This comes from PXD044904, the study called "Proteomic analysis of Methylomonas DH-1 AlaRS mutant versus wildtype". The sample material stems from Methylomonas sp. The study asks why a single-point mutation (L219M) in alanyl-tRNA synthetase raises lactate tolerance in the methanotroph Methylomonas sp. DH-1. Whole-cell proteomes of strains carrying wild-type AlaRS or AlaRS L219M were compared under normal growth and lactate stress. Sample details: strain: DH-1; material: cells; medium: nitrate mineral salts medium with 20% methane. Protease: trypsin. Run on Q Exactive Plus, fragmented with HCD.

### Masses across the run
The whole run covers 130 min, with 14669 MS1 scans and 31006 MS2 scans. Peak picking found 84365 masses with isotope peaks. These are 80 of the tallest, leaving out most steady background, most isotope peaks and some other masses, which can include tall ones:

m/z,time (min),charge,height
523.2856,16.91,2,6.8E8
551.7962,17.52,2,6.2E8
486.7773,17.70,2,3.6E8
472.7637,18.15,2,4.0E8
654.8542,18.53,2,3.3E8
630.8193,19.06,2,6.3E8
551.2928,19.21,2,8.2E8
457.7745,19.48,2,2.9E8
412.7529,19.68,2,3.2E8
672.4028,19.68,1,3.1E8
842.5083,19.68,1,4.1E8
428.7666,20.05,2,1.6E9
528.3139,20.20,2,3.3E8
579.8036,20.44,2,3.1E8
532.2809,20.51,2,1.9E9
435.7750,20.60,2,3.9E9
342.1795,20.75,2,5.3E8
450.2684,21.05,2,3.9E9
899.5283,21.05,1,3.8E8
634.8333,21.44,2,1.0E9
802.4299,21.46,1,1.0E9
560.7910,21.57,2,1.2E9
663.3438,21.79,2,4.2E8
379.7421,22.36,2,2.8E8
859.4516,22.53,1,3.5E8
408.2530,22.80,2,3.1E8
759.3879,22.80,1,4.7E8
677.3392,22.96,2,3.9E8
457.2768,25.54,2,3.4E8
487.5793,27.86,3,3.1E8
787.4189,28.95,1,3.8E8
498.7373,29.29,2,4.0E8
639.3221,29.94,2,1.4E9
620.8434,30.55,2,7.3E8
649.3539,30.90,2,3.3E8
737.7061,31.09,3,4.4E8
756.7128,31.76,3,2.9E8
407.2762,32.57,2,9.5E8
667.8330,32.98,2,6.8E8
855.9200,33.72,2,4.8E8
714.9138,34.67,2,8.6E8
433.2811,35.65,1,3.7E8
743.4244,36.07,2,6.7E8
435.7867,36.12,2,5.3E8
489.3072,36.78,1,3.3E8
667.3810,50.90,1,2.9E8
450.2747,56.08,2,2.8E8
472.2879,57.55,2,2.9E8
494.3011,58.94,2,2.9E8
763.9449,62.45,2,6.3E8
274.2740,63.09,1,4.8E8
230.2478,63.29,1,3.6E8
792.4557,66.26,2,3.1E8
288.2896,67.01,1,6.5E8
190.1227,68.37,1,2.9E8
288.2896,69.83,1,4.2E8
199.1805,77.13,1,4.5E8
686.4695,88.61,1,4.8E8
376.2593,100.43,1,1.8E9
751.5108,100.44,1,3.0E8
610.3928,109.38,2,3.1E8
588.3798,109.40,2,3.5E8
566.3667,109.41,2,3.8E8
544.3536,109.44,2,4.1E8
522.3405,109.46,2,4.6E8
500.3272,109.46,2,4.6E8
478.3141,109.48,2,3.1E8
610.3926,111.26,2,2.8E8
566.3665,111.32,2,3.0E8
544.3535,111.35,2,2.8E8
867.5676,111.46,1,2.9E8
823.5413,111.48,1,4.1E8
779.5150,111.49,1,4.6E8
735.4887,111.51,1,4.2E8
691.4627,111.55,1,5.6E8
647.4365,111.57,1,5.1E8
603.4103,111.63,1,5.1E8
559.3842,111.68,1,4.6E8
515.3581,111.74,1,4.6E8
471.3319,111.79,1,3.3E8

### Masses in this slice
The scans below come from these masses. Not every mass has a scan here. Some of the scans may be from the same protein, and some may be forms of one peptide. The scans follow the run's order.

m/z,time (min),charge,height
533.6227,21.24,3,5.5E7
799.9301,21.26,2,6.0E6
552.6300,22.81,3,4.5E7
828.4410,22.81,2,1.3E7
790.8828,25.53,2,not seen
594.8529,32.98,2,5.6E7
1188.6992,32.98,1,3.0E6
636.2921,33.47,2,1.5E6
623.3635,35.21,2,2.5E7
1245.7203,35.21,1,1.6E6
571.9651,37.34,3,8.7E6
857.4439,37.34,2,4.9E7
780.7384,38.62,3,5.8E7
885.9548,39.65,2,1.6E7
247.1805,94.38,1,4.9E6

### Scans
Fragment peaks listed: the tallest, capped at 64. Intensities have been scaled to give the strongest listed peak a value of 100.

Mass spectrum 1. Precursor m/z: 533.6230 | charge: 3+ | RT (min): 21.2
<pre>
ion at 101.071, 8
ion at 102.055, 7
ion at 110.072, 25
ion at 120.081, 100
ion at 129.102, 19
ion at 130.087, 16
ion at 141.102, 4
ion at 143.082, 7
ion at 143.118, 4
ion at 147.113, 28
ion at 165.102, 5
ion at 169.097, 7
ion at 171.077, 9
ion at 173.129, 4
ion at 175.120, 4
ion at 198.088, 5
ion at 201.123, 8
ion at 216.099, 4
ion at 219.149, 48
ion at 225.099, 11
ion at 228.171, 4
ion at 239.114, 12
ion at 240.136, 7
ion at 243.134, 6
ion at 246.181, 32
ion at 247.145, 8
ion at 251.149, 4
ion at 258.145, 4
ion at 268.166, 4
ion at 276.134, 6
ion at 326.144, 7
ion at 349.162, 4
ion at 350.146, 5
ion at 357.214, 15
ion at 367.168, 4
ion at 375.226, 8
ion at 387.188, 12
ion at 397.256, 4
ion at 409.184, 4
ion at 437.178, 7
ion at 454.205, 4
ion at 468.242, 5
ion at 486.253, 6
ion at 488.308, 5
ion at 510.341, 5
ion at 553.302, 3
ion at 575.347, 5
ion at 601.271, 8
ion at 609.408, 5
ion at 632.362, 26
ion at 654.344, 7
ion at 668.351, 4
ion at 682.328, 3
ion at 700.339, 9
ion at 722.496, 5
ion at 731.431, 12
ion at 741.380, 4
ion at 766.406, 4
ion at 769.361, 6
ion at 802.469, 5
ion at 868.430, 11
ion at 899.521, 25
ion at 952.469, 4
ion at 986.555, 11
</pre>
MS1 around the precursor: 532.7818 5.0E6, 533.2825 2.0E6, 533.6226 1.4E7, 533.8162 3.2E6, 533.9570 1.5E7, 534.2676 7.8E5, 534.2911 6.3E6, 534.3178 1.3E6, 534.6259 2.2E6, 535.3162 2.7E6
Possible sequences:
1. VFQTHSPAVGSIEVK - very strong
Assigned peaks: imm. F 120.081, a2 219.149, y2 246.181, y1 147.113, y6 632.362, imm. H 110.072, y9 899.521, y1-H2O 129.102, y1-NH3 130.087, y3-H2O 357.214, int. GSIE 387.188, int. TH 239.114, y7 731.431, y10 986.555, int. HS 225.099, b8 868.430, b6 700.339, b2 247.145, y3 375.226, imm. Q 101.071, int. SI 201.123, int. GSI-H2O 240.136, int. THS 326.144, int. PA 169.097, imm. E 102.055, int. FQ 276.134, int. IE 243.134, y8 802.469, y4 488.308, int. PA-CO 141.102, int. GSI 258.145, int. SI-CO 173.129, int. QTHS 454.205, y2-H2O 228.171, int. PAV 268.166, y11-H2O++ 553.302, b6-H2O 682.328

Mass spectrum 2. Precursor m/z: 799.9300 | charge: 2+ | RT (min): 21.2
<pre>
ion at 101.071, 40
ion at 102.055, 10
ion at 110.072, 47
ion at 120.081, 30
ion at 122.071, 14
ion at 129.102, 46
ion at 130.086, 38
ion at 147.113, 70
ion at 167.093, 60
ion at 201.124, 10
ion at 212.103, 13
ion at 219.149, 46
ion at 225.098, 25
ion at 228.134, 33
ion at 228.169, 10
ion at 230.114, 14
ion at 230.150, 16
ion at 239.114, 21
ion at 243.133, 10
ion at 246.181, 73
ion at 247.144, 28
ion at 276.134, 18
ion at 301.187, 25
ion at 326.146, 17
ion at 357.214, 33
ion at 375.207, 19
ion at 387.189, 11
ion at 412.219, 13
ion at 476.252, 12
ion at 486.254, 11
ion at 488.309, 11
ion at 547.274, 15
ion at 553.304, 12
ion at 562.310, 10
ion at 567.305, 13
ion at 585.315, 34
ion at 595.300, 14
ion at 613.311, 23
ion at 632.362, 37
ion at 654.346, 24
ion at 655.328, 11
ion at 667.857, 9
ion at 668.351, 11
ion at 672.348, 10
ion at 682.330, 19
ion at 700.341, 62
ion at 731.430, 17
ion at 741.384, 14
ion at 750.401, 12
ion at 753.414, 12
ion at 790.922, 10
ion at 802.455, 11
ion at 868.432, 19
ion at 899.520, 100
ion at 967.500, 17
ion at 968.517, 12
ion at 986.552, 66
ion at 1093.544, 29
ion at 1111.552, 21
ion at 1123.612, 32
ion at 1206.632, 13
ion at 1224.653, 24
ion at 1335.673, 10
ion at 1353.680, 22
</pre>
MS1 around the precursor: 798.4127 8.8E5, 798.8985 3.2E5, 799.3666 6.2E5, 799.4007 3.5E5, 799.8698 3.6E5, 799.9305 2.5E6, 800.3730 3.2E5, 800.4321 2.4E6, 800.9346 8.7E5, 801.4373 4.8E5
Same neutral mass as scan 1, in a different charge state and at about the same time. Recurring here: scan 1's b8, y1, y2, y4, y6, y7, y9 and y10.
Possible sequences:
1. VFQTHSPAVGSIEVK - very strong
Assigned peaks: y9 899.520, y2 246.181, y1 147.113, y10 986.552, b6 700.341, imm. H 110.072, a2 219.149, y1-H2O 129.102, imm. Q 101.071, y1-NH3 130.086, y6 632.362, a5 585.315, int. AVG 228.134, y3-H2O 357.214, y11 1123.612, imm. F 120.081, b11-H2O 1093.544, b2 247.144, int. HS 225.098, b5 613.311, b13 1353.680, b11 1111.552, int. TH 239.114, b8 868.432, b6-H2O 682.330, b3 375.207, int. FQ 276.134, b9 967.500, y7 731.430, int. THS 326.146, b11-H2O++ 547.274, int. QT 230.114, b5-H2O 595.300, int. PAVGS 412.219, int. QT-H2O 212.103, b12-H2O 1206.632, b4 476.252, y14++ 750.401, y11-H2O++ 553.304, y4 488.309, int. GSIE 387.189, int. IE 243.133, y11++ 562.310, b13-H2O 1335.673, a6 672.348, parent-H2O++ 790.922, int. SI 201.124, imm. E 102.055, y2-H2O 228.169, y13-H2O++ 667.857

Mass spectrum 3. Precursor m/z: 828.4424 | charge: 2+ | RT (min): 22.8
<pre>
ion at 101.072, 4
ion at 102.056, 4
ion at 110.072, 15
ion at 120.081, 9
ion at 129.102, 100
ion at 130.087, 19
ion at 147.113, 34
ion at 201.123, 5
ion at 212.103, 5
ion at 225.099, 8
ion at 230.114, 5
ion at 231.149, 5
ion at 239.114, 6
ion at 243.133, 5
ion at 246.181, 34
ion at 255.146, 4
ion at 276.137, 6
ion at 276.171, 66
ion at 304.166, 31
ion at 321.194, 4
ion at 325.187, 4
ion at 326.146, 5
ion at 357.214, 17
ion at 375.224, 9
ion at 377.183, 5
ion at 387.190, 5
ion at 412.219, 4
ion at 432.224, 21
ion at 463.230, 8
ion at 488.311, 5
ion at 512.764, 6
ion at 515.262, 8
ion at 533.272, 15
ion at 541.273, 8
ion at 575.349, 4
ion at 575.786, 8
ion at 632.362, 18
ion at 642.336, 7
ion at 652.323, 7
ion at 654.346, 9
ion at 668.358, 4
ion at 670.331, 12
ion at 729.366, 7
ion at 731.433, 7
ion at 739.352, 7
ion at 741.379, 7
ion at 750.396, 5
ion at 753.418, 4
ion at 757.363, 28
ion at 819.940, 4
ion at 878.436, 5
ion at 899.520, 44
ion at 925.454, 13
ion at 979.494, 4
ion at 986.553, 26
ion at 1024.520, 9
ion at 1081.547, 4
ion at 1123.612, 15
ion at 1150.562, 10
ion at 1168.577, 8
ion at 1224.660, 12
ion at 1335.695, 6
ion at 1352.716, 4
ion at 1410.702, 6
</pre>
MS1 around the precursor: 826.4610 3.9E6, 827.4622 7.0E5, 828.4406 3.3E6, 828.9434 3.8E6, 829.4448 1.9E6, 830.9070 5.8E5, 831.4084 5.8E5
Compared with scan 1, this peptide measures about 57.02 Da heavier. Recurring here: scan 1's y1, y2, y3, y4, y6, y7, y9 and y10. Shifted by that mass: that scan's b2 to 304.166, b6 to 757.363, b8 to 925.454.
Possible sequences:
1. (cam)-VFQTHSPAVGSIEVK - moderate
Assigned peaks: a1 129.102, a2 276.171, y9 899.520, y1 147.113, y2 246.181, b2 304.166, b6 757.363, y10 986.553, b3 432.224, y1-NH3 130.087, y6 632.362, y3-H2O 357.214, y11 1123.612, imm. H 110.072, b4 533.272, b8 925.454, y12 1224.660, b5 670.331, b11-H2O 1150.562, y3 375.224, imm. F 120.081, b9 1024.520, b8++ 463.230, b4-H2O 515.262, b11-H2O++ 575.786, b10++ 541.273, int. HS 225.099, b11 1168.577, b6-H2O 739.352, y7 731.433, a6 729.366, a5 642.336, b5-H2O 652.323, int. TH 239.114, y13-NH3 1335.695, b13 1410.702, b9++ 512.764, int. FQ 276.137, int. QT 230.114, int. GSIE 387.190, y14++ 750.396, int. IE 243.133, y4 488.311, int. THS 326.146, int. QT-H2O 212.103, int. FQT 377.183, int. SI 201.123, imm. Q 101.072, int. PAVG 325.187, b10 1081.547, y13 1352.716, imm. E 102.056, int. PAVGS 412.219

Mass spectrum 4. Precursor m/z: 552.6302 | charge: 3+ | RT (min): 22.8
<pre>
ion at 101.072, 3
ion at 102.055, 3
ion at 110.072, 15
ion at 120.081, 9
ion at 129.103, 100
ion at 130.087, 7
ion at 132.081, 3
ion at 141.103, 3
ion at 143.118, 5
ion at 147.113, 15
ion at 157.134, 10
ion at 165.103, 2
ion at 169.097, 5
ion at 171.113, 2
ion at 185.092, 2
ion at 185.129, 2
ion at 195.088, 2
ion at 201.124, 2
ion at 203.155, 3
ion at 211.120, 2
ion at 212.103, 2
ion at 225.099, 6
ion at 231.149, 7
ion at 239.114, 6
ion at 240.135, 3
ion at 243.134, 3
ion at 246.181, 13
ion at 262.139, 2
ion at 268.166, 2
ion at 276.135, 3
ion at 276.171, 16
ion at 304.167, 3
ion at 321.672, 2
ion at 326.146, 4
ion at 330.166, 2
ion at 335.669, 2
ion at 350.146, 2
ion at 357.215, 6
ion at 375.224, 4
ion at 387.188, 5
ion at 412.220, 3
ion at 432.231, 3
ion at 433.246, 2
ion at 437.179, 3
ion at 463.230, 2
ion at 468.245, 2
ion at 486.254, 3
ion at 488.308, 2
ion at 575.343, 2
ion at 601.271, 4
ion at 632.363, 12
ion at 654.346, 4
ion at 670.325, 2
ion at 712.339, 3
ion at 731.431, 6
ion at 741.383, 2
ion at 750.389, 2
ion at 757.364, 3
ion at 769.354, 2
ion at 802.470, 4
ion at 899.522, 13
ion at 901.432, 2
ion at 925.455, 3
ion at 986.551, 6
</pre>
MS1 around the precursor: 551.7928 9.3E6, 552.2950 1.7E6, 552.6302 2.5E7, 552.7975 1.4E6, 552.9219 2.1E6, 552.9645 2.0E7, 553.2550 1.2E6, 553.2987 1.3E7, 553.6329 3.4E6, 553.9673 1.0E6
Relative to scan 1, the neutral mass is about 57.02 Da heavier. Recurring here: scan 1's y2, y3, y4, y6, y7, y8, y9 and y10. Moved by the same mass: scan 1's b2 to 304.167, b6 to 757.364, b8 to 925.455.
Possible sequences:
1. (cam)-VFQTHSPAVGSIEVK - strong
Assigned peaks: a1 129.103, a2 276.171, imm. H 110.072, y1 147.113, y2 246.181, y9 899.522, y6 632.363, imm. F 120.081, y1-NH3 130.087, y7 731.431, int. HS 225.099, y3-H2O 357.215, int. TH 239.114, y10 986.551, int. GSIE 387.188, int. AV-CO 143.118, int. PA 169.097, int. THS 326.146, y8 802.470, y3 375.224, int. FQ 276.135, b2 304.167, b6 757.364, b8 925.455, int. IE 243.134, int. PA-CO 141.103, imm. E 102.055, imm. Q 101.072, int. PAVGS 412.220, y5 575.343, int. SI 201.124, b5++ 335.669, b8++ 463.230, int. SP 185.092, int. TH-CO 211.120, y4 488.308, int. SIE 330.166, int. PAV 268.166, int. AV 171.113, y14++ 750.389, b5 670.325

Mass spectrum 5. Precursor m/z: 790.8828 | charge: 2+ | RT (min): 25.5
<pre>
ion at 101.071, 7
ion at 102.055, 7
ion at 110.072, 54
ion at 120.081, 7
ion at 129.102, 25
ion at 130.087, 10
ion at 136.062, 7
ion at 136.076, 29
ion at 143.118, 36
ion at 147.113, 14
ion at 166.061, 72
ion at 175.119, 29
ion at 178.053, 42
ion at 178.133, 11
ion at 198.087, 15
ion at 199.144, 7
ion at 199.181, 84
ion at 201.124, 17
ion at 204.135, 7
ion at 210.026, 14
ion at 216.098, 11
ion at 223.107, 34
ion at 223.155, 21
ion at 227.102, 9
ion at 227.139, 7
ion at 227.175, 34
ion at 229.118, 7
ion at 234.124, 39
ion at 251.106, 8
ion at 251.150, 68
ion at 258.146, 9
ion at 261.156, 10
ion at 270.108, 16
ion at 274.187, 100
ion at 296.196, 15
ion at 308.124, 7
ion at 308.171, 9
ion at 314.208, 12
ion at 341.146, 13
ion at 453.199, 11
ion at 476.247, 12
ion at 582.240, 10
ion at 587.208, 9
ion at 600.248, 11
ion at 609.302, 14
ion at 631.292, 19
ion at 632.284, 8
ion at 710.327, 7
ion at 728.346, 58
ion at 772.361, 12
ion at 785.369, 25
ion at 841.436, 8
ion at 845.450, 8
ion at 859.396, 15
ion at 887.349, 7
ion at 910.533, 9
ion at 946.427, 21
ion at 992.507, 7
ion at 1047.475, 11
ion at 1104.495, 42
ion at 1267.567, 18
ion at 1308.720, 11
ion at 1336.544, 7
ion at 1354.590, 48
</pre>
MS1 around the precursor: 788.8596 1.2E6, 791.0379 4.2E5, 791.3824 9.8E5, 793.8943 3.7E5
Possible sequences:
1. IISYGTSSYGYDVR - very strong
Assigned peaks: y2 274.187, a2 199.181, y12 1354.590, y10 1104.495, b2 227.175, imm. Y 136.076, y1 175.119, y8 946.427, y11 1267.567, y7 859.396, b3-H2O 296.196, y5 609.302, y6 772.361, b3 314.208, y9 1047.475, int. SYG 308.124

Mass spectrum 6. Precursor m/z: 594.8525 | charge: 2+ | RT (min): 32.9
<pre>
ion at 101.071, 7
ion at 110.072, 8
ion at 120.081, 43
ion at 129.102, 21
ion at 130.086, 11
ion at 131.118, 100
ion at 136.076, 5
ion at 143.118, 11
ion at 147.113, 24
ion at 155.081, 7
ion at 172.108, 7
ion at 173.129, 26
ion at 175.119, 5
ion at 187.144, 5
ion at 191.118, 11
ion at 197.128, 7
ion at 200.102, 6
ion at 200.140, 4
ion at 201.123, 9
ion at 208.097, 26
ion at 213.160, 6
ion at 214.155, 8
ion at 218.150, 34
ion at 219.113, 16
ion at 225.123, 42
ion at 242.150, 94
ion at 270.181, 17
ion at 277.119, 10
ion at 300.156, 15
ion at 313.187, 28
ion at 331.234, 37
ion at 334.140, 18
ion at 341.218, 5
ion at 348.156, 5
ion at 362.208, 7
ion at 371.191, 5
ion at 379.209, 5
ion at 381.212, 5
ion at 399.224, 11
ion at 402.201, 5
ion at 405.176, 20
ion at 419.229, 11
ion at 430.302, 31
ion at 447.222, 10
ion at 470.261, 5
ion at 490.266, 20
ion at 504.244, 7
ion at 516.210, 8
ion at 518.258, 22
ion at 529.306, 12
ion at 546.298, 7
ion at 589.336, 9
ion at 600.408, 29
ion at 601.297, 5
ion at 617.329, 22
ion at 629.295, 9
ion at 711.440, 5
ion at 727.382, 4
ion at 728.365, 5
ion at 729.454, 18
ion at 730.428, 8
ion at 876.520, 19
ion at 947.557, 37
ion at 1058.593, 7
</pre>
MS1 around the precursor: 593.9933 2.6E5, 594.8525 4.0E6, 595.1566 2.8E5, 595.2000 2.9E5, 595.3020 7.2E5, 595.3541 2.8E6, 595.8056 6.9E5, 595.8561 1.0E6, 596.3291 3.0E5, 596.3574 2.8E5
Possible sequences:
1. LQAFEGIVIAK - very strong
Assigned peaks: b2 242.150, imm. F 120.081, b2-NH3 225.123, y3 331.234, y9 947.557, y2 218.150, y4 430.302, y6 600.408, b3 313.187, y1 147.113, y1-H2O 129.102, int. AFEG 405.176, y8 876.520, int. FEG 334.140, y7 729.454, int. GIV 270.181, int. AF 219.113, int. EGI 300.156, y10-H2O++ 529.306, y1-NH3 130.086, int. AF-CO 191.118, int. EGIV 399.224, int. FE 277.119, int. FEGI 447.222, b6-NH3 629.295, y2-NH3 201.123, a2 214.155, imm. Q 101.071, int. QA-CO 172.108, y10-NH3 1058.593, int. IV 213.160, int. QA 200.102, y7-H2O 711.440, int. AFE 348.156, y2-H2O 200.140

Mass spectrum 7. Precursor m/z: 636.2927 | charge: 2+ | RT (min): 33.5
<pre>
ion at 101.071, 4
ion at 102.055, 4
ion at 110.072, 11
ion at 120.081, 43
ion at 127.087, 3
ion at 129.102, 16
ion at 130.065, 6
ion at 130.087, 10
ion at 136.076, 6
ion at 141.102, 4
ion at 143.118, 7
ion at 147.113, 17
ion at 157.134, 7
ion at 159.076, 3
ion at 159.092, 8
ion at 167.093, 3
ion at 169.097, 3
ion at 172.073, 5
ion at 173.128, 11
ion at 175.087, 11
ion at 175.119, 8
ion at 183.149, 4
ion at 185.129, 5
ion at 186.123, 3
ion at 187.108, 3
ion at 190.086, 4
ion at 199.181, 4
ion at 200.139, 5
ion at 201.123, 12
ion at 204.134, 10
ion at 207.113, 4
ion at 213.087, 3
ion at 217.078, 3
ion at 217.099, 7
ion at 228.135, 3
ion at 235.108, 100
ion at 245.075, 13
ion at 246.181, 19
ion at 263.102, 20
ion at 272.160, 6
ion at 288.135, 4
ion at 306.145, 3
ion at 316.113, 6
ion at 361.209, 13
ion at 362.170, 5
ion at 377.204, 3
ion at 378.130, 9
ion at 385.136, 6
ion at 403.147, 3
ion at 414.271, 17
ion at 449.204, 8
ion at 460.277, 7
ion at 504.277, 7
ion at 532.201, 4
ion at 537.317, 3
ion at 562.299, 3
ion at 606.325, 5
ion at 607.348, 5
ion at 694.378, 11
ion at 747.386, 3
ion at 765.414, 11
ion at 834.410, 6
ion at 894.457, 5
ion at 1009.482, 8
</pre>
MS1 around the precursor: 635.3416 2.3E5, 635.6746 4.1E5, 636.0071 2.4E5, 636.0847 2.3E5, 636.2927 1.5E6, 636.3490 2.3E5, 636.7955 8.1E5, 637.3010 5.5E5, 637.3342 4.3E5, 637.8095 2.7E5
Possible sequences:
1. DFDEASFVDVK - very strong
Assigned peaks: a2 235.108, imm. F 120.081, b2 263.102, y2 246.181, y1 147.113, y1-H2O 129.102, y3 361.209, int. DE 245.075, y7 765.414, y6 694.378, y1-NH3 130.087, b3 378.130, int. SFVD 449.204, y9 1009.482, y4 460.277, int. DEA 316.113, y5 607.348, y8 894.457, int. FVD 362.170, int. ASF-H2O 288.135, imm. E 102.055, int. ASF 306.145, int. AS 159.076, int. DEAS 403.147

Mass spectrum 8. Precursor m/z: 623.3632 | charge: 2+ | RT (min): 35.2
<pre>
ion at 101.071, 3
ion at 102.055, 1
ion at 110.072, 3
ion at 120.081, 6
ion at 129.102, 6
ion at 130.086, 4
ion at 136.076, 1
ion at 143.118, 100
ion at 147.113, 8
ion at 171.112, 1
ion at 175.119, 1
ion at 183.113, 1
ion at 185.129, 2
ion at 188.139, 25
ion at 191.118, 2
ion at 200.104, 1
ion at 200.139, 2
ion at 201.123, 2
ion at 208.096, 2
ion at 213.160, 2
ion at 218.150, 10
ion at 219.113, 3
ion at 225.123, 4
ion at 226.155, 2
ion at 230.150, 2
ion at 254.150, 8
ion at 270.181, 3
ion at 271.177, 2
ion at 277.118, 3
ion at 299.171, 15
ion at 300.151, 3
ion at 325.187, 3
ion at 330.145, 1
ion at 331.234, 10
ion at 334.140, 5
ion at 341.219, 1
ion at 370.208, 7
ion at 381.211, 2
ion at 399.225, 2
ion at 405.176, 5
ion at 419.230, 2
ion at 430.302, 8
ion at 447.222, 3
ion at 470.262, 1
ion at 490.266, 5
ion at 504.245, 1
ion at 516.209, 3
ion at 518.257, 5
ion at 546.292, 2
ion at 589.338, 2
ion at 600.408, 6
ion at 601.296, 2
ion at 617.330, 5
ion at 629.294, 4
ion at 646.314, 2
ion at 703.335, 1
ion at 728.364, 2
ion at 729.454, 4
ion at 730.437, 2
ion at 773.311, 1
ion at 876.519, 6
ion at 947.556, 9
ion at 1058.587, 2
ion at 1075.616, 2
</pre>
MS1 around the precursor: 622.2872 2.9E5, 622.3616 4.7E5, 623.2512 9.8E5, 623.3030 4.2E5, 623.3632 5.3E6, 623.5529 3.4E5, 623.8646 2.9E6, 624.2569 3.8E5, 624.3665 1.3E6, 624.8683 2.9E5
Relative to scan 6, the neutral mass is about 57.02 Da heavier. Shared peaks include that scan's y1, y2, y3, y4, y6, y7, y8 and y9. Moved by the same mass: scan 6's b2 to 299.171, b3 to 370.208.
Possible sequences:
1. (cam)-LQAFEGIVIAK - strong
Assigned peaks: a1 143.118, b2 299.171, y2 218.150, y3 331.234, y9 947.556, y1 147.113, y4 430.302, b3 370.208, y6 600.408, imm. F 120.081, y1-H2O 129.102, y8 876.519, int. AFEG 405.176, int. FEG 334.140, y7 729.454, y1-NH3 130.086, b5-NH3 629.294, int. GIV 270.181, imm. Q 101.071, int. AF 219.113, int. FE 277.118, int. FEGI 447.222, y10-NH3 1058.587, int. EGIV 399.225, a2 271.177, y2-H2O 200.139, int. IV 213.160, y10 1075.616, int. AF-CO 191.118, int. IA 185.129, y2-NH3 201.123, b5 646.314, b6 703.335, int. QA 200.104, b1 171.112, imm. E 102.055

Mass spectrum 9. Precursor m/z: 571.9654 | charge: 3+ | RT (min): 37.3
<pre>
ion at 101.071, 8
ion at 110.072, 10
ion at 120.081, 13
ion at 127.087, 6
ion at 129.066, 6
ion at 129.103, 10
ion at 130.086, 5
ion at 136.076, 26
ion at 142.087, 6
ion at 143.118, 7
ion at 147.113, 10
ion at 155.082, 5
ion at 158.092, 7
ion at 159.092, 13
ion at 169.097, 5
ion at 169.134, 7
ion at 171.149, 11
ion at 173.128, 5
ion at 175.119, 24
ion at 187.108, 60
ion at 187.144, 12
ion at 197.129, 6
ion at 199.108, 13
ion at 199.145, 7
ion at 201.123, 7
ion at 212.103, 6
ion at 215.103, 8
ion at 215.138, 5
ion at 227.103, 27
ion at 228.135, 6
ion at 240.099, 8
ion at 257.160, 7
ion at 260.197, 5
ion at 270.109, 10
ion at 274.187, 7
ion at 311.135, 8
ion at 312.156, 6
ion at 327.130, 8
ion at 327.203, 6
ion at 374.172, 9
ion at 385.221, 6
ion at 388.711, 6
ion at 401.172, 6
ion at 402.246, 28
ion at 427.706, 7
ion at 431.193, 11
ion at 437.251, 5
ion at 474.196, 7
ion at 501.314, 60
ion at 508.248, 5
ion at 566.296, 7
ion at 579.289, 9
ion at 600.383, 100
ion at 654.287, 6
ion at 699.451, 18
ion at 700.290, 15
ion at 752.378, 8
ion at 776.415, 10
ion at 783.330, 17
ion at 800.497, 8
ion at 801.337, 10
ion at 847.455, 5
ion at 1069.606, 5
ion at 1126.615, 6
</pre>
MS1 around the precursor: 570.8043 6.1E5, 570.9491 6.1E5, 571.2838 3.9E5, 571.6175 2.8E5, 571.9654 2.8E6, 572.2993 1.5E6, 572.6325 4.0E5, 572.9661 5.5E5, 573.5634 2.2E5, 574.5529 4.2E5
Possible sequences:
1. DVPEFGPGDTVVVQVR - very strong
Assigned peaks: y5 600.383, y4 501.314, a2 187.108, y3 402.246, int. PE 227.103, y1 175.119, y6 699.451, imm. F 120.081, int. PE-CO 199.108, int. VV-CO 171.149, int. PEFG 431.193, int. PGD 270.109, int. PEF 374.172, int. GPGD 327.130, imm. Q 101.071, b2 215.103, y7 800.497, y1-NH3 158.092, y2-NH3 257.160, y2 274.187, int. VP-CO 169.134, int. TV 201.123, int. VV 199.145, int. VQ 228.135, int. GP-CO 127.087, int. VP 197.129, b3 312.156, y3-NH3 385.221, int. VVQ 327.203, y11 1126.615, int. GPG 212.103, int. TV-CO 173.128, y10 1069.606, int. GP 155.082

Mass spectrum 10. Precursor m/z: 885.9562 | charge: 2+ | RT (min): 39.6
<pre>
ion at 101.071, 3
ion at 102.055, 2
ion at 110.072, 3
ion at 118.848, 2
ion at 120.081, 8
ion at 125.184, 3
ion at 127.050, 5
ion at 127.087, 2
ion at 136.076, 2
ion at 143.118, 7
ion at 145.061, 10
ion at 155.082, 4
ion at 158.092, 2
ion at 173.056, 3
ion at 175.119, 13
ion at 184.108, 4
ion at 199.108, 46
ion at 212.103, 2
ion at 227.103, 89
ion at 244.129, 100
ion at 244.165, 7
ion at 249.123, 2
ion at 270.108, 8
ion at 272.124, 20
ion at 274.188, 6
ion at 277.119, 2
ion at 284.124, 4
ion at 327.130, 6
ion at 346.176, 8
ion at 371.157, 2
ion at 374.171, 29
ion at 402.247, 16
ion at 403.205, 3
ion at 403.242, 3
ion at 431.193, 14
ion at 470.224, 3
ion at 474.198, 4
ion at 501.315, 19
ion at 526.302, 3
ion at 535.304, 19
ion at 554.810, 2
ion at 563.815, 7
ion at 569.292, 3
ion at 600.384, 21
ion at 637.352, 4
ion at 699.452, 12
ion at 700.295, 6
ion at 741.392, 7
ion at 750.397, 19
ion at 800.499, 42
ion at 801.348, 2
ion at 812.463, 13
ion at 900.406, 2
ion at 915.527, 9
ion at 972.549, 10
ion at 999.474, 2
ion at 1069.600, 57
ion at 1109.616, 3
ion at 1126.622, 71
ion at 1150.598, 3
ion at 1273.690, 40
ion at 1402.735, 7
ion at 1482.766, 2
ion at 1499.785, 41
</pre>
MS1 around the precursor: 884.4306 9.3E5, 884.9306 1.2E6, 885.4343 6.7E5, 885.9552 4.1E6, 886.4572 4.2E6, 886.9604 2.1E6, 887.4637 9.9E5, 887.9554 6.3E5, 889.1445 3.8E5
Against scan 9, the neutral mass is about 57.02 Da heavier. Recurring here: scan 9's y2, y3, y4, y5, y6, y7, y10 and y11. Shifted by that mass: scan 9's b2 to 272.124.
Possible sequences:
1. (cam)-DVPEFGPGDTVVVQVR - moderate
2. D(cam)VPEFGPGDTVVVQVR - very weak
The site of the modification is ambiguous.
Assigned peaks, taking the likeliest candidate: a2 244.129, int. PE 227.103, y11 1126.622, y10 1069.600, int. PE-CO 199.108, y7 800.499, y14 1499.785, y12 1273.690, int. PEF 374.171, y5 600.384, b2 272.124, y10++ 535.304, y4 501.315, y14++ 750.397, y3 402.247, int. PEFG 431.193, y1 175.119, y6 699.452, y9 972.549, a1 145.061, y8 915.527, imm. F 120.081, int. PGD 270.108, y13 1402.735, y14-H2O++ 741.392, y11++ 563.815, int. GPGD 327.130, y2 274.188, y12++ 637.352, int. GP 155.082, imm. Q 101.071, b1 173.056, int. PGDTVV 569.292, int. PGDTV 470.224, y10-H2O++ 526.302, y14-NH3 1482.766, y11-H2O++ 554.810, int. PGDT 371.157, int. GPG 212.103, int. EF-CO 249.123, int. EF 277.119, y1-NH3 158.092, int. GP-CO 127.087, imm. E 102.055

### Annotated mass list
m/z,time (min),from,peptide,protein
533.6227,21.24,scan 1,VFQTHSPAVGSIEVK,rplS
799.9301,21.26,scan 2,VFQTHSPAVGSIEVK,rplS
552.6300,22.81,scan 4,(cam)-VFQTHSPAVGSIEVK,rplS
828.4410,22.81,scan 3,(cam)-VFQTHSPAVGSIEVK (uncertain),"rplS, if the peptide is right"
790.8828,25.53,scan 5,IISYGTSSYGYDVR,dcd
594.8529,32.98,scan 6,LQAFEGIVIAK,rplS
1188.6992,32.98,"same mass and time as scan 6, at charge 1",LQAFEGIVIAK,rplS
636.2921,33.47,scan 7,DFDEASFVDVK,dcd
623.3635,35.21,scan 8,(cam)-LQAFEGIVIAK,rplS
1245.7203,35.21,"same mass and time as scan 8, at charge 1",(cam)-LQAFEGIVIAK,rplS
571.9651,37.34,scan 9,DVPEFGPGDTVVVQVR,rplS
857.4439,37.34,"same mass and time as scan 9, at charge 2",DVPEFGPGDTVVVQVR,rplS
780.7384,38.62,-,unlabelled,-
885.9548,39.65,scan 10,(cam)-DVPEFGPGDTVVVQVR (site uncertain),rplS
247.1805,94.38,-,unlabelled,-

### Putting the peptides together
- Scans 1, 2, 4, 6, 8, 9 and 10: 3 peptides of Large ribosomal subunit protein bL19 (rplS, A0A177NQF7, Methylomonas koyamae). These scans cover residues 16-31, 40-50 and 73-87 of its 115 residues. Scan 3 may belong here too.
- Scans 5 and 7: 2 peptides of dCTP deaminase (dcd, A0A177N233, Methylomonas koyamae). These scans cover residues 35-48 and 68-78 of its 188 residues.